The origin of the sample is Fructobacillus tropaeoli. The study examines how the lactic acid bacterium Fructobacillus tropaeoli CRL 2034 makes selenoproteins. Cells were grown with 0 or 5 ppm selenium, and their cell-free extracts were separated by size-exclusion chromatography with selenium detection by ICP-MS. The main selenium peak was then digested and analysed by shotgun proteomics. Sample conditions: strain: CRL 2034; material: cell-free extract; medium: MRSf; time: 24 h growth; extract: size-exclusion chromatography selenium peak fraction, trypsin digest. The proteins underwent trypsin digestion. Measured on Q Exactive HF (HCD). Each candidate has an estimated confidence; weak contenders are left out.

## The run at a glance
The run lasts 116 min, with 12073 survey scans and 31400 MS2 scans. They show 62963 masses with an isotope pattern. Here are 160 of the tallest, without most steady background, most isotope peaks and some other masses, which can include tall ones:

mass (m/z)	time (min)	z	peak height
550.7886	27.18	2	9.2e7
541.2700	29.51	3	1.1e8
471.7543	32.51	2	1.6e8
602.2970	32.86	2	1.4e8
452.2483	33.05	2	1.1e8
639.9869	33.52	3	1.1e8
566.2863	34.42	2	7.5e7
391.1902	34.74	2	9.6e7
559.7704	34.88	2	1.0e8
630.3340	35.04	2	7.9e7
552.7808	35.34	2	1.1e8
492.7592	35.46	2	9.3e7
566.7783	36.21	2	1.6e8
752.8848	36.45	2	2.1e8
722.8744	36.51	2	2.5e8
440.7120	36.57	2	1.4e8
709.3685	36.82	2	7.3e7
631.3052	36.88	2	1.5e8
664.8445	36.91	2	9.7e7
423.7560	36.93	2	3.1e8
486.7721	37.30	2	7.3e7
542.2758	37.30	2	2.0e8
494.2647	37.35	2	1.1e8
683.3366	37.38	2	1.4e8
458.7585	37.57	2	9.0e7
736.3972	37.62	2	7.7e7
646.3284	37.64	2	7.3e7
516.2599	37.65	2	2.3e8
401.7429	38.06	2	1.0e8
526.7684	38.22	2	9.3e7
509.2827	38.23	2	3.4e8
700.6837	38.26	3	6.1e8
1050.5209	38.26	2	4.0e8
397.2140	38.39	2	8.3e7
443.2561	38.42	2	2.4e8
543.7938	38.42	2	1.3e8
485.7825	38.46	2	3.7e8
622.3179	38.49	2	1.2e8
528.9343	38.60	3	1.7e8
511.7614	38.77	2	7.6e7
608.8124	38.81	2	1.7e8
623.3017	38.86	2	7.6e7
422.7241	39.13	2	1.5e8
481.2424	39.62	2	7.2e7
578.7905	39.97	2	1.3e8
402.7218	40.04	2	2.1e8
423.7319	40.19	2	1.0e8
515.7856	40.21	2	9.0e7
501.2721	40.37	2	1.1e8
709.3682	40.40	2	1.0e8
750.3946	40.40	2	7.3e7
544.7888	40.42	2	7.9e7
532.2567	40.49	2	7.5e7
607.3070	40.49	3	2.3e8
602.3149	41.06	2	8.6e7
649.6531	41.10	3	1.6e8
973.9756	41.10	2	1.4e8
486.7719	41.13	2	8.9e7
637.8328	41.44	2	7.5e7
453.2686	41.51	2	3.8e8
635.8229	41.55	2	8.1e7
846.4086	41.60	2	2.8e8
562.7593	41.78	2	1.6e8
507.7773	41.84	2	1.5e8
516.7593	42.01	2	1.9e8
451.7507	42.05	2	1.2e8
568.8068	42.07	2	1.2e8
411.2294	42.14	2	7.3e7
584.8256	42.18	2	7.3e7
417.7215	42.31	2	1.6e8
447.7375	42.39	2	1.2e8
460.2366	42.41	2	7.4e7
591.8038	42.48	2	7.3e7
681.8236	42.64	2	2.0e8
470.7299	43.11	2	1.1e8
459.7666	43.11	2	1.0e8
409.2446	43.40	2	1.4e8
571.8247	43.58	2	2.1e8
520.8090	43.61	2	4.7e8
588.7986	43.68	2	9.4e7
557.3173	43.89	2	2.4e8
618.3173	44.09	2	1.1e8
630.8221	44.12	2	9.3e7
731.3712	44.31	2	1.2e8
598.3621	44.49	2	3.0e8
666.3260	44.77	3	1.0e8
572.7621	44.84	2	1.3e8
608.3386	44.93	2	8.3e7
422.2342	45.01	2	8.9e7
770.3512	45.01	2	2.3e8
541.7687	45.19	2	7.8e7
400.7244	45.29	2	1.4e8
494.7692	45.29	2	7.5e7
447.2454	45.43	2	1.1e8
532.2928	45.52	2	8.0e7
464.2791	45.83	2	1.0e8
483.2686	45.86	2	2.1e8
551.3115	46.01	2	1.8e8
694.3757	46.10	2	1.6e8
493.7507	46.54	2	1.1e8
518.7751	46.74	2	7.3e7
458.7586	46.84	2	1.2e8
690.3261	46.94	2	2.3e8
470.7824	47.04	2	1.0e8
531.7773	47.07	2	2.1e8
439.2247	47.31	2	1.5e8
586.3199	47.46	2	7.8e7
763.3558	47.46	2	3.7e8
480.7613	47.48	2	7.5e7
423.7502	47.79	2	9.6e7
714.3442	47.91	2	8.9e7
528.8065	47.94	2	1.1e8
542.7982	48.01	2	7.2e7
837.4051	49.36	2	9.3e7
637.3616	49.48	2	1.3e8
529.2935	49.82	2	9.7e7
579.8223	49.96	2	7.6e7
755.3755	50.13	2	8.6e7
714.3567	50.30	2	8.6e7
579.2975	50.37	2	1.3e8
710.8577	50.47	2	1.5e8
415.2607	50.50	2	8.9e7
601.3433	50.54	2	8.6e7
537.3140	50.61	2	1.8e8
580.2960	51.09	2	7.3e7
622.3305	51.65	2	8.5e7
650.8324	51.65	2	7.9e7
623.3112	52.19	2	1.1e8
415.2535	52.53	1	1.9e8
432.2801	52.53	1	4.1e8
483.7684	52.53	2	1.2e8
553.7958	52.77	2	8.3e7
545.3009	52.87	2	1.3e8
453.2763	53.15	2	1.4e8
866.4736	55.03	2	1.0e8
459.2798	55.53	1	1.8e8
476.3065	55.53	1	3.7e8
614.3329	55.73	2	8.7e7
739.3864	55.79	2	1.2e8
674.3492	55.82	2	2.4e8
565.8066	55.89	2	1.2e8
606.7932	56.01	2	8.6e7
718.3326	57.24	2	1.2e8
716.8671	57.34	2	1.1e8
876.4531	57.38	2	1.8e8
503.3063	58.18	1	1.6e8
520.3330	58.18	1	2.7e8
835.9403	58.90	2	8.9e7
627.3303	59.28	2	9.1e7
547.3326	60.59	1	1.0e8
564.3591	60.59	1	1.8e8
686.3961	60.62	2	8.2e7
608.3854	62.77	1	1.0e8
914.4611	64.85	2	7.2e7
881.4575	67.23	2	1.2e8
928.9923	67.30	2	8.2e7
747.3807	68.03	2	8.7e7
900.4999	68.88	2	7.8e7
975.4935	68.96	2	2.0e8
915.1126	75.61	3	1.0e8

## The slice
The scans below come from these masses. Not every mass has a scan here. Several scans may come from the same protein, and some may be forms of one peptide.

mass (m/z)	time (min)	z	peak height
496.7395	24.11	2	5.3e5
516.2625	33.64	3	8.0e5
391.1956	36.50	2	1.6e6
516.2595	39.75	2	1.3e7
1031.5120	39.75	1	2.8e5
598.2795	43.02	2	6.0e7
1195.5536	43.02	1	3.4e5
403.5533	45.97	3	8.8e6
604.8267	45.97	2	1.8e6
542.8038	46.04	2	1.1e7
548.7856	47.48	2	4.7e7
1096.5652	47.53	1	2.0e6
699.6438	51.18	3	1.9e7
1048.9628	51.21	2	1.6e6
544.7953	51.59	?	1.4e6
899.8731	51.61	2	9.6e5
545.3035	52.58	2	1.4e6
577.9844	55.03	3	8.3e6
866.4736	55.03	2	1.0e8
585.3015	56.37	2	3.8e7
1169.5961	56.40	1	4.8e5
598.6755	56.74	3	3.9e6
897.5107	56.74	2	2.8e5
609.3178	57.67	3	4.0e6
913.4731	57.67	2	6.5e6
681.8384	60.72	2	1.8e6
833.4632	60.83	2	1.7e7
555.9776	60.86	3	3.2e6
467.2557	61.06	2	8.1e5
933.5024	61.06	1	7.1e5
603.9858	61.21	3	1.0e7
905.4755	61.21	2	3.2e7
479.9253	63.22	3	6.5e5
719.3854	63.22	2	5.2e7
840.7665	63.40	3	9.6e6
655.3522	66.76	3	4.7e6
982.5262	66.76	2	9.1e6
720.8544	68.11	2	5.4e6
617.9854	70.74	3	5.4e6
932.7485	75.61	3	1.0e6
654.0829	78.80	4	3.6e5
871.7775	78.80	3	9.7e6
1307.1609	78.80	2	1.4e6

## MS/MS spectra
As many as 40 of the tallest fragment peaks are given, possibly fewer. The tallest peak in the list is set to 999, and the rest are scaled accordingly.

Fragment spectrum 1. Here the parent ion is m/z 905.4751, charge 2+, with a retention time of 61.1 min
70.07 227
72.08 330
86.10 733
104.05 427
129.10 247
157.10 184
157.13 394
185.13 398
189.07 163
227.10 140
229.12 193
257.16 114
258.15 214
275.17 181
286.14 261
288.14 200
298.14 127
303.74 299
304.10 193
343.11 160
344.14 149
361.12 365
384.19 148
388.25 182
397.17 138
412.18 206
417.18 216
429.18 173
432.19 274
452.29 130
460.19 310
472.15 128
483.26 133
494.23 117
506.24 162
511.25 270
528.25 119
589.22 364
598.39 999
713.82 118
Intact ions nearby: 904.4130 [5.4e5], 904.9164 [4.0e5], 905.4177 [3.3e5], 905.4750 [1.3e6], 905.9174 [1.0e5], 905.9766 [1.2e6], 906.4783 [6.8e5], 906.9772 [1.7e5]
Putative peptide: GDMGVEIPAENVPLIQK
Confidence in the match: high, 90%
Ions assigned:
- 70.07: imm(P)
- 72.08: imm(V)
- 86.10: imm(L/I)
- 104.05: imm(M)
- 129.10: y1-H2O
- 157.10: internal-GV
- 189.07: internal-MG
- 229.12: internal-VE
- 257.16: y2-H2O
- 258.15: y2-NH3
- 275.17: y2
- 286.14: internal-GVE
- 288.14: internal-MGV
- 298.14: internal-PAE
- 304.10: b3
- 343.11: b4-H2O
- 361.12: b4
- 388.25: y3
- 412.18: internal-PAEN
- 417.18: internal-MGVE
- 432.19: a5
- 452.29: internal-PLIQ
- 460.19: b5
- 511.25: internal-PAENV
- 589.22: b6
- 598.39: y5

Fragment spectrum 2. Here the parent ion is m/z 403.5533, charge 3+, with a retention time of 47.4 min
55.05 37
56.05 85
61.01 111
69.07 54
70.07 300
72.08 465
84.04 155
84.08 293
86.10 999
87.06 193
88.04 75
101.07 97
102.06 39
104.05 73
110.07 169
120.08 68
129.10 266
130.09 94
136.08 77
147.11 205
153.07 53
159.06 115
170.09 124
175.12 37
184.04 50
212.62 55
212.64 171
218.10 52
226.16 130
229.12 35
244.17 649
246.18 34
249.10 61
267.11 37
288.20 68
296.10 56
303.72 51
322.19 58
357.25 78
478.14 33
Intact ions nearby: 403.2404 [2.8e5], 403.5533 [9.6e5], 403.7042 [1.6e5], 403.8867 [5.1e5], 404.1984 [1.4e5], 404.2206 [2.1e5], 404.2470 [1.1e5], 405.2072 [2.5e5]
Putative peptide: NMEHVQIIPK
Confidence in the match: high, 90%
Ions assigned:
- 70.07: imm(P)
- 72.08: imm(V)
- 84.04: imm(E-H2O)
- 84.08: imm(K-NH3)
- 86.10: imm(L/I)
- 87.06: a1
- 101.07: imm(Q)
- 102.06: imm(E)
- 104.05: imm(M)
- 110.07: imm(H)
- 129.10: y1-H2O
- 130.09: y1-NH3
- 147.11: y1
- 218.10: a2
- 226.16: y2-H2O
- 244.17: y2
- 249.10: internal-EH-H2O
- 267.11: internal-EH
- 357.25: y3

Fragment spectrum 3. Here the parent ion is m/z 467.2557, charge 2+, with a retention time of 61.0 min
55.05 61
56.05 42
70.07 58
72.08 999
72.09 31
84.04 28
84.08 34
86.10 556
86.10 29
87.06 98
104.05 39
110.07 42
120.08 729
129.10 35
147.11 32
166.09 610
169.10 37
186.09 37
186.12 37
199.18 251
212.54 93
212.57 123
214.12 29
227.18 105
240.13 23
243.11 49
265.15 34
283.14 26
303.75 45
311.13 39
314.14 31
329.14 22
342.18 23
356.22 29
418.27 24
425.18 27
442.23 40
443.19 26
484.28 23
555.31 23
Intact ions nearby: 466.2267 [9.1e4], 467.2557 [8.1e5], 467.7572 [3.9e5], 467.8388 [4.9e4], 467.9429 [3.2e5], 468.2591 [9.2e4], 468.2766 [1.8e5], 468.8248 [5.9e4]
Putative peptide: LIEAGANVF
Confidence in the match: very high, 98%
Ions assigned:
- 72.08: imm(V)
- 84.04: imm(E-H2O)
- 86.10: imm(L/I)
- 87.06: imm(N)
- 120.08: imm(F)
- 166.09: y1
- 186.09: internal-AN
- 186.12: internal-NV-CO
- 199.18: a2
- 214.12: internal-NV
- 227.18: b2
- 243.11: internal-GAN
- 265.15: y2
- 314.14: internal-AGAN
- 329.14: internal-EAGA
- 342.18: internal-GANV
- 356.22: b3
- 484.28: b5
- 555.31: b6

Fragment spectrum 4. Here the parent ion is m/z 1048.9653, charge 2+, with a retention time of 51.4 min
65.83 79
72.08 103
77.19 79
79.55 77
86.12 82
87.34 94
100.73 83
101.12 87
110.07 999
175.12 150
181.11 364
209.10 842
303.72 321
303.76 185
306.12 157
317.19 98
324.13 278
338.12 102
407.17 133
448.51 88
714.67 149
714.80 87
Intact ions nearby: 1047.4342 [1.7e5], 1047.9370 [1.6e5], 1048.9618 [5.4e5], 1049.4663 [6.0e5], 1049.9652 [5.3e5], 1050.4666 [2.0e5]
Putative peptide: HADTFYGDDDVESVASAAAR
Confidence in the match: low, 60%
Ions assigned:
- 72.08: imm(V)
- 110.07: imm(H)
- 175.12: y1
- 181.11: a2
- 209.10: b2
- 306.12: b3-H2O
- 317.19: y3
- 324.13: b3
- 407.17: b4-H2O

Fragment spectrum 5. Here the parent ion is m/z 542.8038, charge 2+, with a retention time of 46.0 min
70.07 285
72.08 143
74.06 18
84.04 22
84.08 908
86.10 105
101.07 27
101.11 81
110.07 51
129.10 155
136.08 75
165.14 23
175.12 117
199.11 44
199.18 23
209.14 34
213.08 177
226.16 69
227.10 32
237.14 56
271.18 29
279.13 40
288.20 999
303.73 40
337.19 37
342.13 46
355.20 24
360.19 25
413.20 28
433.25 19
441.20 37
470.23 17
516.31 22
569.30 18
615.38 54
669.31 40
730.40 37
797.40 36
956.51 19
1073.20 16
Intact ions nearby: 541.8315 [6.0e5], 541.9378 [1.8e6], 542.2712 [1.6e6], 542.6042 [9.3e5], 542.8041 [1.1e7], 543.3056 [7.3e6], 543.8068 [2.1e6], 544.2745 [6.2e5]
Putative peptide: KPEDVLDIR
Confidence in the match: very high, 99%
Ions assigned:
- 70.07: imm(P)
- 72.08: imm(V)
- 84.04: imm(E-H2O)
- 84.08: imm(K-NH3)
- 86.10: imm(L/I)
- 101.11: a1
- 175.12: y1
- 226.16: b2
- 227.10: b4-NH3++
- 271.18: y2-NH3
- 288.20: y2
- 337.19: b3-H2O
- 342.13: internal-PED
- 355.20: b3
- 441.20: internal-PEDV
- 470.23: b4
- 516.31: y4
- 569.30: b5
- 615.38: y5
- 669.31: internal-PEDVLD
- 730.40: y6
- 797.40: b7
- 956.51: y8

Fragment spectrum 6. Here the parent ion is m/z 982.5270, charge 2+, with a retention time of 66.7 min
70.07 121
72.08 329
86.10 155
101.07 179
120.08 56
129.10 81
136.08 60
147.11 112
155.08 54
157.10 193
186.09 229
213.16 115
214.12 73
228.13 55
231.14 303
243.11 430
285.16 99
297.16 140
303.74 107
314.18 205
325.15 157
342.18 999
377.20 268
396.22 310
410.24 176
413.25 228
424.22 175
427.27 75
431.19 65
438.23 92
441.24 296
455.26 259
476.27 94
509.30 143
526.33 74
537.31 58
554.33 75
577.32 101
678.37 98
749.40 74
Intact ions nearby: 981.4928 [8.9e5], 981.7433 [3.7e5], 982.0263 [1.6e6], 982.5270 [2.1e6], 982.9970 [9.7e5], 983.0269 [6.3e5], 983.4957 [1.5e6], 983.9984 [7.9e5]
Putative peptide: VGGQVLFDDGLLATTVTEK at M+1
Confidence in the match: very high, 99%
Ions assigned:
- 72.08: imm(V)
- 86.10: imm(L/I)
- 101.07: imm(Q)
- 120.08: imm(F)
- 129.10: a2
- 147.11: y1
- 157.10: b2
- 186.09: internal-GQ
- 213.16: internal-VL
- 214.12: b3
- 228.13: internal-QV
- 243.11: internal-GGQ
- 285.16: internal-GQV
- 314.18: a4
- 325.15: b4-NH3
- 342.18: b4
- 377.20: y3
- 413.25: a5
- 424.22: b5-NH3
- 441.24: b5
- 476.27: y4
- 526.33: a6
- 537.31: b6-NH3
- 554.33: b6
- 577.32: y5
- 678.37: y6
- 749.40: y7

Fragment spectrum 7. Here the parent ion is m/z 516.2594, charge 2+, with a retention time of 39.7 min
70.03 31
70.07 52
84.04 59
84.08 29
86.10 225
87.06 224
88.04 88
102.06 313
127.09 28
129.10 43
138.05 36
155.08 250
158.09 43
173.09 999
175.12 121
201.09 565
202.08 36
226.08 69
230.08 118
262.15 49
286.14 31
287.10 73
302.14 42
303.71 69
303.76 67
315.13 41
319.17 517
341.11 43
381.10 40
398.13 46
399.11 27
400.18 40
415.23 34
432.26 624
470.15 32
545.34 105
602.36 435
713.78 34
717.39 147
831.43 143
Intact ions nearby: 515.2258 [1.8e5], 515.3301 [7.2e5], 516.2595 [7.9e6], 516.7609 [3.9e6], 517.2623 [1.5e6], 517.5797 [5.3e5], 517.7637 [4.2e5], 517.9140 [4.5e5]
Putative peptide: AENN(deam)GLLGSR
Confidence in the match: very high, 99%
Ions assigned:
- 84.04: imm(E-H2O)
- 86.10: imm(L/I)
- 87.06: imm(N)
- 102.06: imm(E)
- 158.09: y1-NH3
- 173.09: a2
- 175.12: y1
- 201.09: b2
- 202.08: internal-NN(deam)-CO
- 230.08: internal-NN(deam)
- 262.15: y2
- 286.14: internal-N(deam)GL
- 287.10: internal-NN(deam)G
- 302.14: y3-NH3
- 315.13: b3
- 319.17: y3
- 400.18: internal-NN(deam)GL
- 415.23: y4-NH3
- 432.26: y4
- 470.15: b5-NH3
- 545.34: y5
- 602.36: y6
- 717.39: y7
- 831.43: y8

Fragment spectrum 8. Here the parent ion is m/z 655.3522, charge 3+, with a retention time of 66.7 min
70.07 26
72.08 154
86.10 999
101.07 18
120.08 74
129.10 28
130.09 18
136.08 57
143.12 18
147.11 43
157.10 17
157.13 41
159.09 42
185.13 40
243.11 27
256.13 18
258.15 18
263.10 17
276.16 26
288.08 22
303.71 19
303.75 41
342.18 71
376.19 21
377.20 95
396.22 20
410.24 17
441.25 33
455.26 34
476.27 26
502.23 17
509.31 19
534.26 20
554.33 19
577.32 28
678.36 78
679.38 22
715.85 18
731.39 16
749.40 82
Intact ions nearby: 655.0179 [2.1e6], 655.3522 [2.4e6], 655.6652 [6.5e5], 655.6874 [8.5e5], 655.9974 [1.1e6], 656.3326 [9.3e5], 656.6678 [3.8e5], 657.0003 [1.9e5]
Putative peptide: VGGQVLFDDGLLATTVTEK at M+1
Confidence in the match: very high, 99%
Ions assigned:
- 72.08: imm(V)
- 86.10: imm(L/I)
- 101.07: imm(Q)
- 120.08: imm(F)
- 129.10: a2
- 130.09: y1-NH3
- 147.11: y1
- 157.10: b2
- 157.13: internal-LA-CO
- 185.13: internal-LA
- 243.11: internal-GGQ
- 258.15: y2-H2O
- 263.10: internal-FD
- 276.16: y2
- 288.08: internal-DDG
- 342.18: b4
- 377.20: y3
- 441.25: b5
- 476.27: y4
- 554.33: b6
- 577.32: y5
- 678.36: y6
- 731.39: y7-H2O
- 749.40: y7

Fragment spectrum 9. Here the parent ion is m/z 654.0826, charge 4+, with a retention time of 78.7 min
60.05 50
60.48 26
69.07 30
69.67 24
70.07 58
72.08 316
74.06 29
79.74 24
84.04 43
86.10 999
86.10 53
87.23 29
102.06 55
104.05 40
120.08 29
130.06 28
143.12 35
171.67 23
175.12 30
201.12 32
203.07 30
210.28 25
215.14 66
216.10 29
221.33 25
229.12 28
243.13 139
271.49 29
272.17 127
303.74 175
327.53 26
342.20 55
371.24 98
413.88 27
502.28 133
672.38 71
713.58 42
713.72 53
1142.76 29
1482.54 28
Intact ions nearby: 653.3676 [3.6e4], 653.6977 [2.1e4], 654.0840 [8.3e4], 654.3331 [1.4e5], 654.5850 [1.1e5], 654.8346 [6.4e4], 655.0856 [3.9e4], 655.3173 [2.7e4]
Putative peptide: IESQEGIDNLDAILEVSDGLMVPR
Confidence in the match: high, 90%
Ions assigned:
- 60.05: imm(S)
- 70.07: imm(P)
- 72.08: imm(V)
- 84.04: imm(E-H2O)
- 86.10: imm(L/I)
- 102.06: imm(E)
- 104.05: imm(M)
- 175.12: y1
- 201.12: internal-ID-CO
- 203.07: internal-SD
- 215.14: a2
- 216.10: internal-SQ
- 229.12: internal-ID
- 243.13: b2
- 272.17: y2
- 342.20: internal-LEV
- 371.24: y3
- 502.28: y4
- 672.38: y6

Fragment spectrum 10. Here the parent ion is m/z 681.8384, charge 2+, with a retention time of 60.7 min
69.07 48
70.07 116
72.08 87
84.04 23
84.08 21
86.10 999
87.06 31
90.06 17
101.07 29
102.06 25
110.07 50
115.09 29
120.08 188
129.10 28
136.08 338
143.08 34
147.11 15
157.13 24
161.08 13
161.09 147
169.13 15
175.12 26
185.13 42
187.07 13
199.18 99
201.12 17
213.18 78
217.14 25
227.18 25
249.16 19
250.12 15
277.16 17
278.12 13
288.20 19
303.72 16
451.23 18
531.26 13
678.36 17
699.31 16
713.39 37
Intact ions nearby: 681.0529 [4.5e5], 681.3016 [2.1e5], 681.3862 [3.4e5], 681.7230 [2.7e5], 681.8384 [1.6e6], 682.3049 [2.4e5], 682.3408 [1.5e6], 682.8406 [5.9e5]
Putative peptide: no reliable match

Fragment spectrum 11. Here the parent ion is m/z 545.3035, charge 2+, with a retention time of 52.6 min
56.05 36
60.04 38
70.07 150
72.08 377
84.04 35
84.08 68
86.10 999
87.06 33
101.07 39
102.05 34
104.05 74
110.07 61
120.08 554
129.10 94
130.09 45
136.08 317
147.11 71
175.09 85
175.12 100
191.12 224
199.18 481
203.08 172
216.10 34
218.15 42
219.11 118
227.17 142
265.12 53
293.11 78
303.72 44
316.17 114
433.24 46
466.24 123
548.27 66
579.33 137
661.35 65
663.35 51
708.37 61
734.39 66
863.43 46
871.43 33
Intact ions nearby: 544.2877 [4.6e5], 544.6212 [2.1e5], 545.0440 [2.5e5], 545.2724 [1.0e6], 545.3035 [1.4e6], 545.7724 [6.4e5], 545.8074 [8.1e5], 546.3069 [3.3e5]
Putative peptide: LIEAGANVFR
Confidence in the match: high, 90%
Ions assigned:
- 72.08: imm(V)
- 84.04: imm(E-H2O)
- 86.10: imm(L/I)
- 87.06: imm(N)
- 102.05: imm(E)
- 120.08: imm(F)
- 175.12: y1
- 199.18: a2
- 227.17: b2
- 663.35: y6
- 734.39: y7
- 863.43: y8
Another precursor seems to contribute: FAYEIAGYR, 2+, precursor 545.27. Ions: b2 219.11, y4 466.24, y5 579.33, y6 708.37, y7 871.43

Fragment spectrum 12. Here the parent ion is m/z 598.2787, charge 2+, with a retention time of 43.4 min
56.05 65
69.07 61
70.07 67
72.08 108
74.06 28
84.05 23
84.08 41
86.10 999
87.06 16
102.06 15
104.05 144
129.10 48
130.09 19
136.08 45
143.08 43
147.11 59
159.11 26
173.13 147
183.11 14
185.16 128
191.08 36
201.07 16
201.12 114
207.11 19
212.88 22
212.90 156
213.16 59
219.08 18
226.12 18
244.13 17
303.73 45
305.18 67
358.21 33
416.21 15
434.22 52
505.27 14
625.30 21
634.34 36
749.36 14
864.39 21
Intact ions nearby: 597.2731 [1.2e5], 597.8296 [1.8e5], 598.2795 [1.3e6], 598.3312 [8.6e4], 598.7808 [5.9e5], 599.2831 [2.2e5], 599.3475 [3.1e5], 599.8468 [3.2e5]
Putative peptide: ISMDDSIEGTK
Confidence in the match: very high, 99%
Ions assigned:
- 74.06: imm(T)
- 84.05: imm(E-H2O)
- 84.08: imm(K-NH3)
- 86.10: imm(L/I)
- 102.06: imm(E)
- 104.05: imm(M)
- 129.10: y1-H2O
- 130.09: y1-NH3
- 147.11: y1
- 173.13: a2
- 183.11: b2-H2O
- 191.08: internal-SM-CO
- 201.07: internal-SM-H2O
- 201.12: b2
- 219.08: internal-SM
- 305.18: y3
- 416.21: y4-H2O
- 434.22: y4
- 634.34: y6
- 749.36: y7
- 864.39: y8

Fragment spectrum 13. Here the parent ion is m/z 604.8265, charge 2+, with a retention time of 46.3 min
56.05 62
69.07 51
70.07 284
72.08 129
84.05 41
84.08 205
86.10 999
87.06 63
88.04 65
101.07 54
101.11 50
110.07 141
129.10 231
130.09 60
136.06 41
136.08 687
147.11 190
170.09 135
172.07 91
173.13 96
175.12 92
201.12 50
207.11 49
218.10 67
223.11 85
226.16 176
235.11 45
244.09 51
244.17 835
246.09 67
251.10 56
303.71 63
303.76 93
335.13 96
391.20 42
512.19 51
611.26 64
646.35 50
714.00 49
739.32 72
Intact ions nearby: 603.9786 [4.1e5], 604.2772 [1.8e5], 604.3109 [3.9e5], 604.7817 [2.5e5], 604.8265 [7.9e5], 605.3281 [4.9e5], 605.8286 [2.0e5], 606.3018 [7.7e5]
Putative peptide: NMEHVQIIPK
Confidence in the match: very high, 99%
Ions assigned:
- 70.07: imm(P)
- 72.08: imm(V)
- 84.05: imm(E-H2O)
- 84.08: imm(K-NH3)
- 86.10: imm(L/I)
- 87.06: a1
- 101.07: imm(Q)
- 101.11: imm(K)
- 110.07: imm(H)
- 129.10: y1-H2O
- 130.09: y1-NH3
- 147.11: y1
- 218.10: a2
- 226.16: y2-H2O
- 244.17: y2
- 246.09: b2
- 512.19: b4
- 611.26: b5
- 739.32: b6

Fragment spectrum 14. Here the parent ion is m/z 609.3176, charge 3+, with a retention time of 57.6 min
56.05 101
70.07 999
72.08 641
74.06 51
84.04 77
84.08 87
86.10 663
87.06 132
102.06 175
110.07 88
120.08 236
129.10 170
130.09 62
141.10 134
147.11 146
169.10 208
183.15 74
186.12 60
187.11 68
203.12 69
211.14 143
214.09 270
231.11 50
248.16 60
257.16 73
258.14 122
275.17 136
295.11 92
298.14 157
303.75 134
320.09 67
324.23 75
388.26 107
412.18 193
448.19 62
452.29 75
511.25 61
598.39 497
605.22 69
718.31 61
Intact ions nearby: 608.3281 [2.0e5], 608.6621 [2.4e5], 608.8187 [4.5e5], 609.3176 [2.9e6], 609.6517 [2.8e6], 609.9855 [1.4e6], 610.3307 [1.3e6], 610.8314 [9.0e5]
Relative to scan 1, the neutral mass is about 16.00 Da heavier. Recurring here: that scan's y2, y3 and y5. Shifted by that mass: that scan's b3 to 320.09, b6 to 605.22.
Putative peptide: GDM(ox)GVEIPAENVPLIQK
Confidence in the match: high, 90%
Ions assigned:
- 70.07: imm(P)
- 72.08: imm(V)
- 74.06: y1++
- 84.04: imm(E-H2O)
- 84.08: imm(K-NH3)
- 86.10: imm(L/I)
- 87.06: imm(N)
- 102.06: imm(E)
- 129.10: y1-H2O
- 130.09: y1-NH3
- 141.10: internal-PA-CO
- 147.11: y1
- 169.10: internal-PA
- 183.15: internal-IP-CO
- 211.14: internal-IP
- 257.16: y2-H2O
- 258.14: y2-NH3
- 275.17: y2
- 298.14: internal-PAE
- 320.09: b3
- 324.23: internal-PLI
- 388.26: y3
- 412.18: b5-CH4SO
- 452.29: internal-PLIQ
- 511.25: internal-PAENV
- 598.39: y5
- 605.22: b6
- 718.31: b7

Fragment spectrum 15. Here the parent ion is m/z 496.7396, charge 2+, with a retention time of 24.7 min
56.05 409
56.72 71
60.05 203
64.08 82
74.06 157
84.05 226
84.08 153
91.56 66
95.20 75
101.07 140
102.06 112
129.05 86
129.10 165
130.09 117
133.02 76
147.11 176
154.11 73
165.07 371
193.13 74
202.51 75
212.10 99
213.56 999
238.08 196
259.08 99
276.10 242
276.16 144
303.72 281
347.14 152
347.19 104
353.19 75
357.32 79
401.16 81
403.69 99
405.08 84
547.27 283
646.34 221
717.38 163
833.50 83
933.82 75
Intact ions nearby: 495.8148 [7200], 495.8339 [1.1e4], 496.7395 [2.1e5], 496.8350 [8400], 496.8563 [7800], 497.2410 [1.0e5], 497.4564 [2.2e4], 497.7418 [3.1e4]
Putative peptide: M(ox)QAVAEAEK
Confidence in the match: very high, 99%
Ions assigned:
- 84.05: imm(E-H2O)
- 84.08: imm(K-NH3)
- 101.07: imm(Q)
- 102.06: imm(E)
- 129.10: y1-H2O
- 130.09: y1-NH3
- 147.11: y1
- 212.10: b2-CH4SO
- 259.08: b2-NH3
- 276.10: b2
- 276.16: y2
- 347.14: b3
- 347.19: y3
- 547.27: y5
- 646.34: y6
- 717.38: y7

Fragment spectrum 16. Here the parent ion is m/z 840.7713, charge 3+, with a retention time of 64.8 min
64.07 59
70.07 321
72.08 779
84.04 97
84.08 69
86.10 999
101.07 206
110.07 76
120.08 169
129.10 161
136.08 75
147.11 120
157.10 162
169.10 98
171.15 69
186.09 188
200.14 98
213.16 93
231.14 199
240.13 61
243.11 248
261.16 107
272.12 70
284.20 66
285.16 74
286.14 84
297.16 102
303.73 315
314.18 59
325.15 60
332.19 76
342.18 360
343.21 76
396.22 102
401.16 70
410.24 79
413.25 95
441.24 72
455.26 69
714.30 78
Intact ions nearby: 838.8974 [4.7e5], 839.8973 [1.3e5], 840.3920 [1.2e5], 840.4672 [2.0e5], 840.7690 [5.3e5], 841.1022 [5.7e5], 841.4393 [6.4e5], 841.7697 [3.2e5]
Putative peptide: VGGQVLFDDGLLATTVTEKDEANK
Confidence in the match: high, 90%
Ions assigned:
- 72.08: imm(V)
- 84.04: imm(E-H2O)
- 84.08: imm(K-NH3)
- 86.10: imm(L/I)
- 101.07: imm(Q)
- 120.08: imm(F)
- 129.10: a2
- 147.11: y1
- 157.10: b2
- 186.09: internal-GQ
- 213.16: internal-VL
- 243.11: internal-GGQ
- 261.16: y2
- 284.20: internal-GLL
- 285.16: internal-GQV
- 286.14: internal-DGL
- 314.18: y3-H2O
- 325.15: b4-NH3
- 332.19: y3
- 342.18: b4
- 401.16: internal-DDGL
- 413.25: a5
- 441.24: b5

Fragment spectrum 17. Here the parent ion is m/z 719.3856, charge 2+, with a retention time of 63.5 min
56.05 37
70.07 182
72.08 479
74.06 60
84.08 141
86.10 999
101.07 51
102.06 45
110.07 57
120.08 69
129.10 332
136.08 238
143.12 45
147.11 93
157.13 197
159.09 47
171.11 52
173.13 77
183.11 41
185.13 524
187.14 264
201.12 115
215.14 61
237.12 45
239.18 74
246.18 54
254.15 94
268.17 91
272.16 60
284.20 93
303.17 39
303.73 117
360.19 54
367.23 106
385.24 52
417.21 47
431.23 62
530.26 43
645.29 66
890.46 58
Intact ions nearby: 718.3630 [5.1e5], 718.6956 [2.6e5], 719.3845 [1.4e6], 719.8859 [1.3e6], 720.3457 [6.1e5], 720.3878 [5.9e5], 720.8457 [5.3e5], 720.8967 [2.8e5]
Putative peptide: IAVTYPGLFDDVK
Confidence in the match: very high, 99%
Ions assigned:
- 70.07: imm(P)
- 72.08: imm(V)
- 74.06: imm(T)
- 84.08: imm(K-NH3)
- 86.10: imm(L/I)
- 120.08: imm(F)
- 129.10: y1-H2O
- 136.08: imm(Y)
- 143.12: internal-AV-CO
- 147.11: y1
- 157.13: a2
- 171.11: internal-AV
- 173.13: internal-VT-CO
- 183.11: internal-VT-H2O
- 185.13: b2
- 201.12: internal-VT
- 246.18: y2
- 254.15: internal-AVT-H2O
- 268.17: internal-PGL
- 272.16: internal-AVT
- 284.20: b3
- 367.23: b4-H2O
- 385.24: b4
- 431.23: internal-YPGL
- 530.26: internal-PGLFD
- 645.29: internal-PGLFDD
- 890.46: y8

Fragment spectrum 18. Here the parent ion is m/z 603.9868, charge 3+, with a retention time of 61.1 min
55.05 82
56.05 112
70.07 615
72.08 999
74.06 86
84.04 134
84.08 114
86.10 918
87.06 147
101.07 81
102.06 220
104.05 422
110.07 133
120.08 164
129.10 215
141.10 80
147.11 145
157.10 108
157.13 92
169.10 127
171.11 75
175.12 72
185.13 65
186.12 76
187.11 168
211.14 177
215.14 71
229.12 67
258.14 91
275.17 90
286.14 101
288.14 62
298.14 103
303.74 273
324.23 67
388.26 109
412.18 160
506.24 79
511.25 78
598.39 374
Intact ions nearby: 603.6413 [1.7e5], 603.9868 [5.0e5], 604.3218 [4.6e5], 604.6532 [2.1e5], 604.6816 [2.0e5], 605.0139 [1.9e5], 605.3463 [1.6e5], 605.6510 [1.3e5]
The same neutral mass as scan 1, at another charge and at about the same time. The peaks in common include scan 1's y2, y3 and y5.
Putative peptide: GDMGVEIPAENVPLIQK
Confidence in the match: high, 90%
Ions assigned:
- 70.07: imm(P)
- 72.08: imm(V)
- 74.06: y1++
- 84.04: imm(E-H2O)
- 84.08: imm(K-NH3)
- 86.10: imm(L/I)
- 87.06: imm(N)
- 101.07: imm(Q)
- 102.06: imm(E)
- 104.05: imm(M)
- 129.10: y1-H2O
- 141.10: internal-PA-CO
- 147.11: y1
- 157.10: internal-GV
- 169.10: internal-PA
- 211.14: internal-IP
- 229.12: internal-VE
- 258.14: y2-NH3
- 275.17: y2
- 286.14: internal-GVE
- 288.14: internal-MGV
- 298.14: internal-PAE
- 324.23: internal-PLI
- 388.26: y3
- 412.18: internal-PAEN
- 511.25: internal-PAENV
- 598.39: y5

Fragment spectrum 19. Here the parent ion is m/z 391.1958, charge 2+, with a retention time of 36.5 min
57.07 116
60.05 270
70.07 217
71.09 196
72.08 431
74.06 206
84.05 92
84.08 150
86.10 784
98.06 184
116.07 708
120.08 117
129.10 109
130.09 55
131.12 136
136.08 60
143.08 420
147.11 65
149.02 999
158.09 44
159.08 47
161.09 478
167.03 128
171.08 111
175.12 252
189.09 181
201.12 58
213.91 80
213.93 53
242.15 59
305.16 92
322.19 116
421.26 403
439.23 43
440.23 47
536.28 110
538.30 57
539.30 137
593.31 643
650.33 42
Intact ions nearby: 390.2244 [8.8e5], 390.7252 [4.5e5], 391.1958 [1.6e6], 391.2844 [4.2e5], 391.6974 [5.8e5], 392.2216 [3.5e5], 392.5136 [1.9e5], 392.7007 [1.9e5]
Putative peptide: STGDVFR
Confidence in the match: very high, 99%
Ions assigned:
- 60.05: a1
- 72.08: imm(V)
- 74.06: imm(T)
- 120.08: imm(F)
- 158.09: y1-NH3
- 161.09: a2
- 171.08: b2-H2O
- 175.12: y1
- 189.09: b2
- 305.16: y2-NH3
- 322.19: y2
- 421.26: y3
- 536.28: y4
- 593.31: y5

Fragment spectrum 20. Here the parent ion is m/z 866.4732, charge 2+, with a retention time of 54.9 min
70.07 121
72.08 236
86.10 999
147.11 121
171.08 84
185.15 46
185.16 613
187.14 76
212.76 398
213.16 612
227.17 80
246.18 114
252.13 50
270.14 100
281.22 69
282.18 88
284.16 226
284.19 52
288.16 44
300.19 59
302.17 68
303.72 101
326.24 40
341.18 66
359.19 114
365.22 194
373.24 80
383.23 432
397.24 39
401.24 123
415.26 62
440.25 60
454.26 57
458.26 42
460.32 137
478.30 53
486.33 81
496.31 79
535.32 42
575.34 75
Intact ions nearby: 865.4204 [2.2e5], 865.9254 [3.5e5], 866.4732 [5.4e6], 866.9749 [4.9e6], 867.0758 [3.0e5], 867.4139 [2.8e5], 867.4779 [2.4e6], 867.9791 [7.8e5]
Putative peptide: IVSTLGPSSTDVDTIVK
Confidence in the match: high, 90%
Ions assigned:
- 70.07: imm(P)
- 72.08: imm(V)
- 86.10: imm(L/I)
- 147.11: y1
- 185.16: a2
- 213.16: b2
- 246.18: y2
- 270.14: internal-VST-H2O
- 282.18: b3-H2O
- 284.16: internal-STL-H2O
- 288.16: internal-VST
- 300.19: b3
- 302.17: internal-STL
- 359.19: internal-STLG
- 373.24: a4
- 383.23: b4-H2O
- 401.24: b4
- 460.32: y4
- 496.31: b5-H2O
- 575.34: y5

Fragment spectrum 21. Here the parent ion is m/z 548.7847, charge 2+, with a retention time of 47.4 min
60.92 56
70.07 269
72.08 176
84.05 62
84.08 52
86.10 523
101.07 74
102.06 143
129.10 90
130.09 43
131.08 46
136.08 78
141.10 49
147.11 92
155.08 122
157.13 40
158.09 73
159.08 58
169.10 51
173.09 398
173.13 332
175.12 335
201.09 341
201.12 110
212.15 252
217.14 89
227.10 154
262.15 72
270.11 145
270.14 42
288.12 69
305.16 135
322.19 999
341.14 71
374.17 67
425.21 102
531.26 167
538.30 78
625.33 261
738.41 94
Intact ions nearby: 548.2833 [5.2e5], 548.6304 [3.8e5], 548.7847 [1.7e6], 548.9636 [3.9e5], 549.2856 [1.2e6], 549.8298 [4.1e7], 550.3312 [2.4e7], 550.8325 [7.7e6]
Putative peptide: AESALSLYSR
Confidence in the match: very high, 99%
Ions assigned:
- 84.05: imm(E-H2O)
- 86.10: imm(L/I)
- 102.06: imm(E)
- 131.08: internal-SA-CO
- 136.08: imm(Y)
- 158.09: y1-NH3
- 159.08: internal-SA
- 173.09: a2
- 173.13: internal-LS-CO
- 175.12: y1
- 201.09: b2
- 201.12: internal-LS
- 262.15: y2
- 270.11: b3-H2O
- 288.12: b3
- 341.14: b4-H2O
- 425.21: y3
- 538.30: y4
- 625.33: y5
- 738.41: y6

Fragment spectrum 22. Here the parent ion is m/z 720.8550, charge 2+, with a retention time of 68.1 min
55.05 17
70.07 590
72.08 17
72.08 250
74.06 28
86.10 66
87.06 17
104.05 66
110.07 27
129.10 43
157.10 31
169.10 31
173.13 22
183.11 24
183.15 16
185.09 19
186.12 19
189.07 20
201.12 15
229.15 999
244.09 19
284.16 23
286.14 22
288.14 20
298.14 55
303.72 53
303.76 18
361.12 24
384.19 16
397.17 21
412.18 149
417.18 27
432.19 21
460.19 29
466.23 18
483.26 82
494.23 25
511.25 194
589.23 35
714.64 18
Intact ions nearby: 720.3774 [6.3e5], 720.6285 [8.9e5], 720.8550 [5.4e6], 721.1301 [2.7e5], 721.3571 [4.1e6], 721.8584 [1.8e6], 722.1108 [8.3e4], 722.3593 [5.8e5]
Putative peptide: GDMGVEIPAENVPL
Confidence in the match: low, 40%
Ions assigned:
- 70.07: imm(P)
- 72.08: imm(V)
- 86.10: imm(L/I)
- 87.06: imm(N)
- 104.05: imm(M)
- 129.10: internal-GV-CO
- 157.10: internal-GV
- 169.10: internal-PA
- 189.07: internal-MG
- 229.15: y2
- 244.09: internal-EN
- 286.14: internal-GVE
- 288.14: internal-MGV
- 298.14: internal-PAE
- 361.12: b4
- 412.18: internal-PAEN
- 417.18: internal-MGVE
- 432.19: a5
- 460.19: b5
- 511.25: internal-PAENV
- 589.23: b6

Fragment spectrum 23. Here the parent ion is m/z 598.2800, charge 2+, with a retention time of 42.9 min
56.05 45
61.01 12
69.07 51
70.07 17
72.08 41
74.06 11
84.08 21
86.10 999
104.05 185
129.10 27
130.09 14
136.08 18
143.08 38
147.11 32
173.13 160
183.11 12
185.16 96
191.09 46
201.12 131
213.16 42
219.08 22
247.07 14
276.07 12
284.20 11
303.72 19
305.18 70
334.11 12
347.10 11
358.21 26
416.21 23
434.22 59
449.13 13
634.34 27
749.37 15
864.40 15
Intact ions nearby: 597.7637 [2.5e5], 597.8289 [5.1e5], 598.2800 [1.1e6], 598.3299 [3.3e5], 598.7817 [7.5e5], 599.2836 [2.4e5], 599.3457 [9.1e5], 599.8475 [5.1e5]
The same precursor as scan 12 and at about the same time. Recurring here: scan 12's b2, y1, y3, y4, y6, y7 and y8.
Putative peptide: ISMDDSIEGTK
Confidence in the match: very high, 99%
Ions assigned:
- 74.06: imm(T)
- 84.08: imm(K-NH3)
- 86.10: imm(L/I)
- 104.05: imm(M)
- 129.10: y1-H2O
- 130.09: y1-NH3
- 147.11: y1
- 173.13: a2
- 183.11: b2-H2O
- 191.09: internal-SM-CO
- 201.12: b2
- 219.08: internal-SM
- 247.07: internal-MD
- 305.18: y3
- 334.11: internal-SMD
- 416.21: y4-H2O
- 434.22: y4
- 449.13: internal-SMDD
- 634.34: y6
- 749.37: y7
- 864.40: y8

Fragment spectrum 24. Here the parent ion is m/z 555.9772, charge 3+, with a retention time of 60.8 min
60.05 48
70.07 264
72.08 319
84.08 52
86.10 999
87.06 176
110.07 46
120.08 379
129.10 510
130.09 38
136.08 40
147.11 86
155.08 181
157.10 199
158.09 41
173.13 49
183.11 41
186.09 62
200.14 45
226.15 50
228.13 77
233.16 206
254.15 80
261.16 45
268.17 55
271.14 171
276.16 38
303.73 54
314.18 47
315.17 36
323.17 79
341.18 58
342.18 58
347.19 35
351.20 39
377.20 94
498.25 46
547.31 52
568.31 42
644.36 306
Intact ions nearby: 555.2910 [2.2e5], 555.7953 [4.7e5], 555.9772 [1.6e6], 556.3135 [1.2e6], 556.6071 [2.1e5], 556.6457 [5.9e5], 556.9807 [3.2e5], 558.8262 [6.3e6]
Putative peptide: GVNAPGVSINLPGITEK
Confidence in the match: very high, 99%
Ions assigned:
- 60.05: imm(S)
- 70.07: imm(P)
- 72.08: imm(V)
- 84.08: imm(K-NH3)
- 86.10: imm(L/I)
- 87.06: imm(N)
- 129.10: a2
- 130.09: y1-NH3
- 147.11: y1
- 155.08: internal-PG
- 157.10: b2
- 158.09: internal-NA-CO
- 186.09: internal-NA
- 200.14: internal-IN-CO
- 228.13: internal-IN
- 254.15: internal-PGV
- 268.17: internal-LPG
- 271.14: b3
- 276.16: y2
- 314.18: a4
- 315.17: internal-SIN
- 341.18: internal-PGVS
- 342.18: b4
- 377.20: y3
- 498.25: internal-PGITE
- 547.31: y5
- 568.31: internal-PGVSIN
- 644.36: y6

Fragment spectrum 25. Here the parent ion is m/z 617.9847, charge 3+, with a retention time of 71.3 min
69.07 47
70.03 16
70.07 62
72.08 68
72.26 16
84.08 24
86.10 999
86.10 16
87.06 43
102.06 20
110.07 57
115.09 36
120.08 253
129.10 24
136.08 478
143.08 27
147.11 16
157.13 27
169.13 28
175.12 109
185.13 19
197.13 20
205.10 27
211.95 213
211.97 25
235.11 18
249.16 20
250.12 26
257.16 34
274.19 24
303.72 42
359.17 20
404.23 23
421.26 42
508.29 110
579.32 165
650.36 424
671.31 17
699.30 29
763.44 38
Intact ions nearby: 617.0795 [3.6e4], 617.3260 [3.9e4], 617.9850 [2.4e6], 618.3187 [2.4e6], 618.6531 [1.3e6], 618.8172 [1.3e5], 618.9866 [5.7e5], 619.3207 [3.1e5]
Putative peptide: FGLDHEINYIAASFVR
Confidence in the match: very high, 99%
Ions assigned:
- 72.08: imm(V)
- 86.10: imm(L/I)
- 87.06: imm(N)
- 102.06: imm(E)
- 110.07: imm(H)
- 115.09: internal-AA-CO
- 120.08: imm(F)
- 136.08: imm(Y)
- 143.08: internal-AA
- 157.13: internal-IA-CO
- 175.12: y1
- 185.13: internal-IA
- 205.10: b2
- 235.11: internal-SF
- 257.16: y2-NH3
- 274.19: y2
- 404.23: y3-NH3
- 421.26: y3
- 508.29: y4
- 579.32: y5
- 650.36: y6
- 671.31: a6
- 699.30: b6
- 763.44: y7

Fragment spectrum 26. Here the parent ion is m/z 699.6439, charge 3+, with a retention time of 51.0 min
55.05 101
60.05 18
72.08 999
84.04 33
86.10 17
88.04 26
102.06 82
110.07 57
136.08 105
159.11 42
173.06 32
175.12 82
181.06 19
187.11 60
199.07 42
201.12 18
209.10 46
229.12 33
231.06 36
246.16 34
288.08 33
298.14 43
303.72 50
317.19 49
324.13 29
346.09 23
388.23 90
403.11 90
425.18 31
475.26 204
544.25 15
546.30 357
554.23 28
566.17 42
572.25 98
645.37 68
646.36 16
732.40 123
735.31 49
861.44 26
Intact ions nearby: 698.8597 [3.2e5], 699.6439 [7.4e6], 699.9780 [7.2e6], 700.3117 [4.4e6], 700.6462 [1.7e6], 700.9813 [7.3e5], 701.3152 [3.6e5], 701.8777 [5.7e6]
Putative peptide: HADTFYGDDDVESVASAAAR
Confidence in the match: very high, 99%
Ions assigned:
- 60.05: imm(S)
- 72.08: imm(V)
- 84.04: imm(E-H2O)
- 88.04: imm(D)
- 102.06: imm(E)
- 110.07: imm(H)
- 136.08: imm(Y)
- 159.11: internal-SV-CO
- 173.06: internal-GD
- 175.12: y1
- 187.11: internal-SV
- 209.10: b2
- 231.06: internal-DD
- 246.16: y2
- 288.08: internal-GDD
- 317.19: y3
- 324.13: b3
- 346.09: internal-DDD
- 388.23: y4
- 403.11: internal-GDDD
- 425.18: b4
- 475.26: y5
- 544.25: a5
- 546.30: y6
- 554.23: b5-H2O
- 572.25: b5
- 645.37: y7
- 732.40: y8
- 735.31: b6
- 861.44: y9

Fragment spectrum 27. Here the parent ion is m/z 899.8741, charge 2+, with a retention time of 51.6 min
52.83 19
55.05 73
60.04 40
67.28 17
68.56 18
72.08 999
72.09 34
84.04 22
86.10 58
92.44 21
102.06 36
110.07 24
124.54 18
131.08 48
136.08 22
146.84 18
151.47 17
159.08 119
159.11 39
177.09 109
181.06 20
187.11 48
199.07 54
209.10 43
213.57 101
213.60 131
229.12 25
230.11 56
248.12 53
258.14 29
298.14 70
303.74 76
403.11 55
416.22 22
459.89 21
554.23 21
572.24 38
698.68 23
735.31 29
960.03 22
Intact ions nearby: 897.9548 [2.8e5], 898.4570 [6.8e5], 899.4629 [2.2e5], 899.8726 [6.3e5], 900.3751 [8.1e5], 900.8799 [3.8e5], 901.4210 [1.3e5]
Against scan 26, the neutral mass is about 298.18 Da lighter. Shared peaks include that scan's b2, b5 and b6. Shifted by that mass: scan 26's y5 to 177.09 (y2 here), y6 to 248.12 (y3 here).
Putative peptide: HADTFYGDDDVESVASA
Confidence in the match: high, 85%
Ions assigned:
- 60.04: imm(S)
- 72.08: imm(V)
- 84.04: imm(E-H2O)
- 102.06: imm(E)
- 110.07: imm(H)
- 136.08: imm(Y)
- 159.08: y2-H2O
- 159.11: internal-SV-CO
- 177.09: y2
- 187.11: internal-SV
- 209.10: b2
- 229.12: internal-VE
- 230.11: y3-H2O
- 248.12: y3
- 258.14: internal-SVA
- 403.11: internal-GDDD
- 416.22: y5-H2O
- 554.23: b5-H2O
- 572.24: b5
- 735.31: b6

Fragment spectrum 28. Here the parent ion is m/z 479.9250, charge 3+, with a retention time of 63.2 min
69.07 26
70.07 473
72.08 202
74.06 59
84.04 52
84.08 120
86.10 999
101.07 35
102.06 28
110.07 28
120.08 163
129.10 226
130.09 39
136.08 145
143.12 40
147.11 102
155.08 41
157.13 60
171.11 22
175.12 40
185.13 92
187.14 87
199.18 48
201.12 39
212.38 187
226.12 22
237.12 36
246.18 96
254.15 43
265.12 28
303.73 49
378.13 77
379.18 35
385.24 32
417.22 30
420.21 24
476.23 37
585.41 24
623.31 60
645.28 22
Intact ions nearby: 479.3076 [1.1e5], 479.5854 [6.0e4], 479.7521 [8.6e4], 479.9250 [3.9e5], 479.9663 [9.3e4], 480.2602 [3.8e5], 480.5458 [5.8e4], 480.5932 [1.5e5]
Same neutral mass as scan 17, in a different charge state and at about the same time. The peaks in common include scan 17's b2, b4, y1 and y2.
Putative peptide: IAVTYPGLFDDVK
Confidence in the match: very high, 99%
Ions assigned:
- 70.07: imm(P)
- 72.08: imm(V)
- 74.06: y1++
- 84.08: imm(K-NH3)
- 86.10: imm(L/I)
- 120.08: imm(F)
- 129.10: y1-H2O
- 130.09: y1-NH3
- 136.08: imm(Y)
- 143.12: internal-AV-CO
- 147.11: y1
- 155.08: internal-PG
- 157.13: a2
- 171.11: internal-AV
- 185.13: b2
- 201.12: internal-VT
- 237.12: internal-TY-CO
- 246.18: y2
- 265.12: internal-TY
- 378.13: internal-FDD
- 385.24: b4
- 476.23: y4
- 623.31: y5

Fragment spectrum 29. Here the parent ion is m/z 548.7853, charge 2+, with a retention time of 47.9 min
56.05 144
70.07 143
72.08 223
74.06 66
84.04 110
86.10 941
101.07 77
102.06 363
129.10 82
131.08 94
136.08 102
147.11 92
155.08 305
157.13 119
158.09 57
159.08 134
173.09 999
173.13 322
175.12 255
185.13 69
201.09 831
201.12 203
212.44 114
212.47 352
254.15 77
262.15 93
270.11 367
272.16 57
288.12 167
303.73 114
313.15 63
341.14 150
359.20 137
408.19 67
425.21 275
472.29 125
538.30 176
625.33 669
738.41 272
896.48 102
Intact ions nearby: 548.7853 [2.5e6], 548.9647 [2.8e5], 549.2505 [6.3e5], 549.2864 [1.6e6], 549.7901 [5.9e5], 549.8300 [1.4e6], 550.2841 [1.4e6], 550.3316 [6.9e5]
Same precursor as scan 21 and at about the same time. The peaks in common include scan 21's b2, b3, y1, y2, y3, y4, y5 and y6.
Putative peptide: AESALSLYSR
Confidence in the match: very high, 99%
Ions assigned:
- 84.04: imm(E-H2O)
- 86.10: imm(L/I)
- 102.06: imm(E)
- 131.08: internal-SA-CO
- 136.08: imm(Y)
- 157.13: internal-AL-CO
- 158.09: y1-NH3
- 159.08: internal-SA
- 173.09: a2
- 175.12: y1
- 185.13: internal-AL
- 201.09: b2
- 254.15: internal-SAL-H2O
- 262.15: y2
- 270.11: b3-H2O
- 272.16: internal-SAL
- 288.12: b3
- 341.14: b4-H2O
- 408.19: y3-NH3
- 425.21: y3
- 538.30: y4
- 625.33: y5
- 738.41: y6
- 896.48: y8

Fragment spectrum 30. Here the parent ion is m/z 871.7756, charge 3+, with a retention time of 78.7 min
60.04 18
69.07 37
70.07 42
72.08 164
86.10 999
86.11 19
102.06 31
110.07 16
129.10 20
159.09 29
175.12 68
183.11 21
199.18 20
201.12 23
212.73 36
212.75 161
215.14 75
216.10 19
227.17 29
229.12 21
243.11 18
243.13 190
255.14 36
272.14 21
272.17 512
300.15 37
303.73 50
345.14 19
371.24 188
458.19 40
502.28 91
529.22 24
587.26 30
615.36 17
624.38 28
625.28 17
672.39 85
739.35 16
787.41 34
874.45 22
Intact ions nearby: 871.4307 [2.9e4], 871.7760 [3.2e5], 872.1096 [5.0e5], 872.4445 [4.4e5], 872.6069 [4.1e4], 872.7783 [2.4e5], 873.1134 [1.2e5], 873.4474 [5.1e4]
Same neutral mass as scan 9, in a different charge state and at about the same time. Recurring here: scan 9's b2, y1, y2, y3, y4 and y6.
Putative peptide: IESQEGIDNLDAILEVSDGLMVPR
Confidence in the match: high, 90%
Ions assigned:
- 60.04: imm(S)
- 70.07: imm(P)
- 72.08: imm(V)
- 86.10: imm(L/I)
- 102.06: imm(E)
- 175.12: y1
- 199.18: internal-IL-CO
- 201.12: internal-ID-CO
- 215.14: a2
- 216.10: internal-SQ
- 227.17: internal-IL
- 229.12: internal-ID
- 243.13: b2
- 255.14: y2-NH3
- 272.17: y2
- 300.15: internal-EGI
- 345.14: internal-ESQ
- 371.24: y3
- 458.19: internal-DNLD
- 502.28: y4
- 587.26: b5
- 615.36: y5
- 672.39: y6
- 739.35: b7-H2O
- 787.41: y7
- 874.45: y8

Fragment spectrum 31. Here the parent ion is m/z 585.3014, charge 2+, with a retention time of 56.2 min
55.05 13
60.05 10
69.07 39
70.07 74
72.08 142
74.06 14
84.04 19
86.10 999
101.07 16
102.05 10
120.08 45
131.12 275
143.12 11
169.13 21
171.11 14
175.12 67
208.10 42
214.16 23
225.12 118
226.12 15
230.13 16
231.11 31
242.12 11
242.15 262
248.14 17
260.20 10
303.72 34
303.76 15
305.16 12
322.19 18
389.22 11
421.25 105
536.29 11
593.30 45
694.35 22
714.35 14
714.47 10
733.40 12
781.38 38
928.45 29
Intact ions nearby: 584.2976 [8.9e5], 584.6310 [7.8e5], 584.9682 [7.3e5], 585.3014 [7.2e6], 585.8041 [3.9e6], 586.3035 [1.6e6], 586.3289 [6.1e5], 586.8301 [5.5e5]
Relative to scan 19, this peptide measures about 388.21 Da heavier. Recurring here: scan 19's y1, y2, y3, y4 and y5.
Putative peptide: IQFSTGDVFR
Confidence in the match: very high, 99%
Ions assigned:
- 60.05: imm(S)
- 72.08: imm(V)
- 74.06: imm(T)
- 84.04: imm(Q-NH3)
- 86.10: imm(L/I)
- 101.07: imm(Q)
- 120.08: imm(F)
- 175.12: y1
- 214.16: a2
- 225.12: b2-NH3
- 242.15: b2
- 305.16: y2-NH3
- 322.19: y2
- 389.22: b3
- 421.25: y3
- 536.29: y4
- 593.30: y5
- 694.35: y6
- 781.38: y7
- 928.45: y8

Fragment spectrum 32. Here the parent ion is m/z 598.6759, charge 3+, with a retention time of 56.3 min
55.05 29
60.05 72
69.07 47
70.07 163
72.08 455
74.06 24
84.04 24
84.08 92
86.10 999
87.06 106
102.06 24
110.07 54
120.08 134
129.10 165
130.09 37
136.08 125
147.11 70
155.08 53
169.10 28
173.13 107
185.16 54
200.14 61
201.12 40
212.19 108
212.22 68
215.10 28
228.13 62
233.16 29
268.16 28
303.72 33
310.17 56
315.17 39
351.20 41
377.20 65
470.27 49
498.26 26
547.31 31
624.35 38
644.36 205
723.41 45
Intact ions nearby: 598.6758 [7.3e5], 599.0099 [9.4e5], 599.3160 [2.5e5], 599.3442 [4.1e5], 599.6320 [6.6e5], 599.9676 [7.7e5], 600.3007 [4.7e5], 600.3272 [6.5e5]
Against scan 24, this peptide measures about 128.10 Da heavier. Shared peaks include scan 24's y1, y3, y5 and y6. Shifted by that mass: scan 24's b4 to 470.27 (b5 here).
Putative peptide: KGVNAPGVSINLPGITEK
Confidence in the match: high, 90%
Ions assigned:
- 60.05: imm(S)
- 70.07: imm(P)
- 72.08: imm(V)
- 74.06: y1++
- 84.04: imm(E-H2O)
- 84.08: imm(K-NH3)
- 86.10: imm(L/I)
- 87.06: imm(N)
- 102.06: imm(E)
- 129.10: y1-H2O
- 130.09: y1-NH3
- 147.11: y1
- 155.08: internal-PG
- 169.10: b2-NH3
- 173.13: internal-SI-CO
- 200.14: internal-IN-CO
- 201.12: internal-SI
- 228.13: internal-IN
- 268.16: b3-NH3
- 315.17: internal-SIN
- 377.20: y3
- 470.27: b5
- 498.26: internal-PGITE
- 547.31: y5
- 624.35: b7
- 644.36: y6
- 723.41: b8

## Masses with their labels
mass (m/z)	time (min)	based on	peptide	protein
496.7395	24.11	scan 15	M(ox)QAVAEAEK	Pyruvate kinase (A0A3F3GXP2)
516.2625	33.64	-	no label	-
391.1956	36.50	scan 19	STGDVFR	Pyruvate kinase (A0A3F3GXP2)
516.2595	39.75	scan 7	AENN(deam)GLLGSR	Pyruvate kinase (A0A3F3GXP2)
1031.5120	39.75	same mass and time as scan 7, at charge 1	AENN(deam)GLLGSR	Pyruvate kinase (A0A3F3GXP2)
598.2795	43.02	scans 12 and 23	ISMDDSIEGTK	Pyruvate kinase (A0A3F3GXP2)
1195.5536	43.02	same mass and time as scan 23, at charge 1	ISMDDSIEGTK	Pyruvate kinase (A0A3F3GXP2)
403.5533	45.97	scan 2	NMEHVQIIPK	Pyruvate kinase (A0A3F3GXP2)
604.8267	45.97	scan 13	NMEHVQIIPK	Pyruvate kinase (A0A3F3GXP2)
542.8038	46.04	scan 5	KPEDVLDIR	Pyruvate kinase (A0A3F3GXP2)
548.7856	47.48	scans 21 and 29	AESALSLYSR	Pyruvate kinase (A0A3F3GXP2)
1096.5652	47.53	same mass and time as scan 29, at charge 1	AESALSLYSR	Pyruvate kinase (A0A3F3GXP2)
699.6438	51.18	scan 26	HADTFYGDDDVESVASAAAR	Pyruvate kinase (A0A3F3GXP2)
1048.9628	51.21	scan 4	HADTFYGDDDVESVASAAAR (uncertain)	Pyruvate kinase (A0A3F3GXP2), if the peptide is right
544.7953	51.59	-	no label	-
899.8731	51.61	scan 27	HADTFYGDDDVESVASA	Pyruvate kinase (A0A3F3GXP2)
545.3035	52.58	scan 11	LIEAGANVFR	Pyruvate kinase (A0A3F3GXP2)
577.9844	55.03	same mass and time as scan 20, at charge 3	IVSTLGPSSTDVDTIVK	Pyruvate kinase (A0A3F3GXP2)
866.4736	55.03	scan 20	IVSTLGPSSTDVDTIVK	Pyruvate kinase (A0A3F3GXP2)
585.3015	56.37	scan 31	IQFSTGDVFR	Pyruvate kinase (A0A3F3GXP2)
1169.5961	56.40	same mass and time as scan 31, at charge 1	IQFSTGDVFR	Pyruvate kinase (A0A3F3GXP2)
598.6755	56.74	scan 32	KGVNAPGVSINLPGITEK	Pyruvate kinase (A0A3F3GXP2)
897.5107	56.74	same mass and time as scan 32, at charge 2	KGVNAPGVSINLPGITEK	Pyruvate kinase (A0A3F3GXP2)
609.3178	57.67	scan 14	GDM(ox)GVEIPAENVPLIQK	Pyruvate kinase (A0A3F3GXP2)
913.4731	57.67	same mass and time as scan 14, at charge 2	GDM(ox)GVEIPAENVPLIQK	Pyruvate kinase (A0A3F3GXP2)
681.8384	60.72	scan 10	no label	-
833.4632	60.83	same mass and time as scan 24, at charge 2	GVNAPGVSINLPGITEK	Pyruvate kinase (A0A3F3GXP2)
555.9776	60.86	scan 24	GVNAPGVSINLPGITEK	Pyruvate kinase (A0A3F3GXP2)
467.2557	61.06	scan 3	LIEAGANVF	Pyruvate kinase (A0A3F3GXP2)
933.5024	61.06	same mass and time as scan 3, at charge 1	LIEAGANVF	Pyruvate kinase (A0A3F3GXP2)
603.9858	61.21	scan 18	GDMGVEIPAENVPLIQK	Pyruvate kinase (A0A3F3GXP2)
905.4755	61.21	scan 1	GDMGVEIPAENVPLIQK	Pyruvate kinase (A0A3F3GXP2)
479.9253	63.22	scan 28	IAVTYPGLFDDVK	Pyruvate kinase (A0A3F3GXP2)
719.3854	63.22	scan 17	IAVTYPGLFDDVK	Pyruvate kinase (A0A3F3GXP2)
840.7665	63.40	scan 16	VGGQVLFDDGLLATTVTEKDEANK	Pyruvate kinase (A0A3F3GXP2)
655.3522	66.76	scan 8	VGGQVLFDDGLLATTVTEK at M+1	Pyruvate kinase (A0A3F3GXP2)
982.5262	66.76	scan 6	VGGQVLFDDGLLATTVTEK at M+1	Pyruvate kinase (A0A3F3GXP2)
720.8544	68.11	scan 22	GDMGVEIPAENVPL (only a guess)	Pyruvate kinase (A0A3F3GXP2), if the peptide is right
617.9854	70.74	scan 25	FGLDHEINYIAASFVR	Pyruvate kinase (A0A3F3GXP2)
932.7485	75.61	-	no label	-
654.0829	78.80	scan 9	IESQEGIDNLDAILEVSDGLMVPR	Pyruvate kinase (A0A3F3GXP2)
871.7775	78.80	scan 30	IESQEGIDNLDAILEVSDGLMVPR	Pyruvate kinase (A0A3F3GXP2)
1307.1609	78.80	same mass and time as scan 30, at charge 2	IESQEGIDNLDAILEVSDGLMVPR	Pyruvate kinase (A0A3F3GXP2)

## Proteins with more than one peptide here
- Scans 1, 2, 3, 5, 6, 7, 8, 9, 11, 12, 13, 14, 15, 16, 17, 18, 19, 20, 21, 23, 24, 25, 26, 27, 28, 29, 30, 31 and 32: 21 peptides of Pyruvate kinase (FTRO_0020520, A0A3F3GXP2). These scans cover residues 6-32, 47-55, 82-102, 105-141, 147-174, 181-205, 212-262 and 336-365 of its 472 residues. Scans 4 and 22 may belong here too.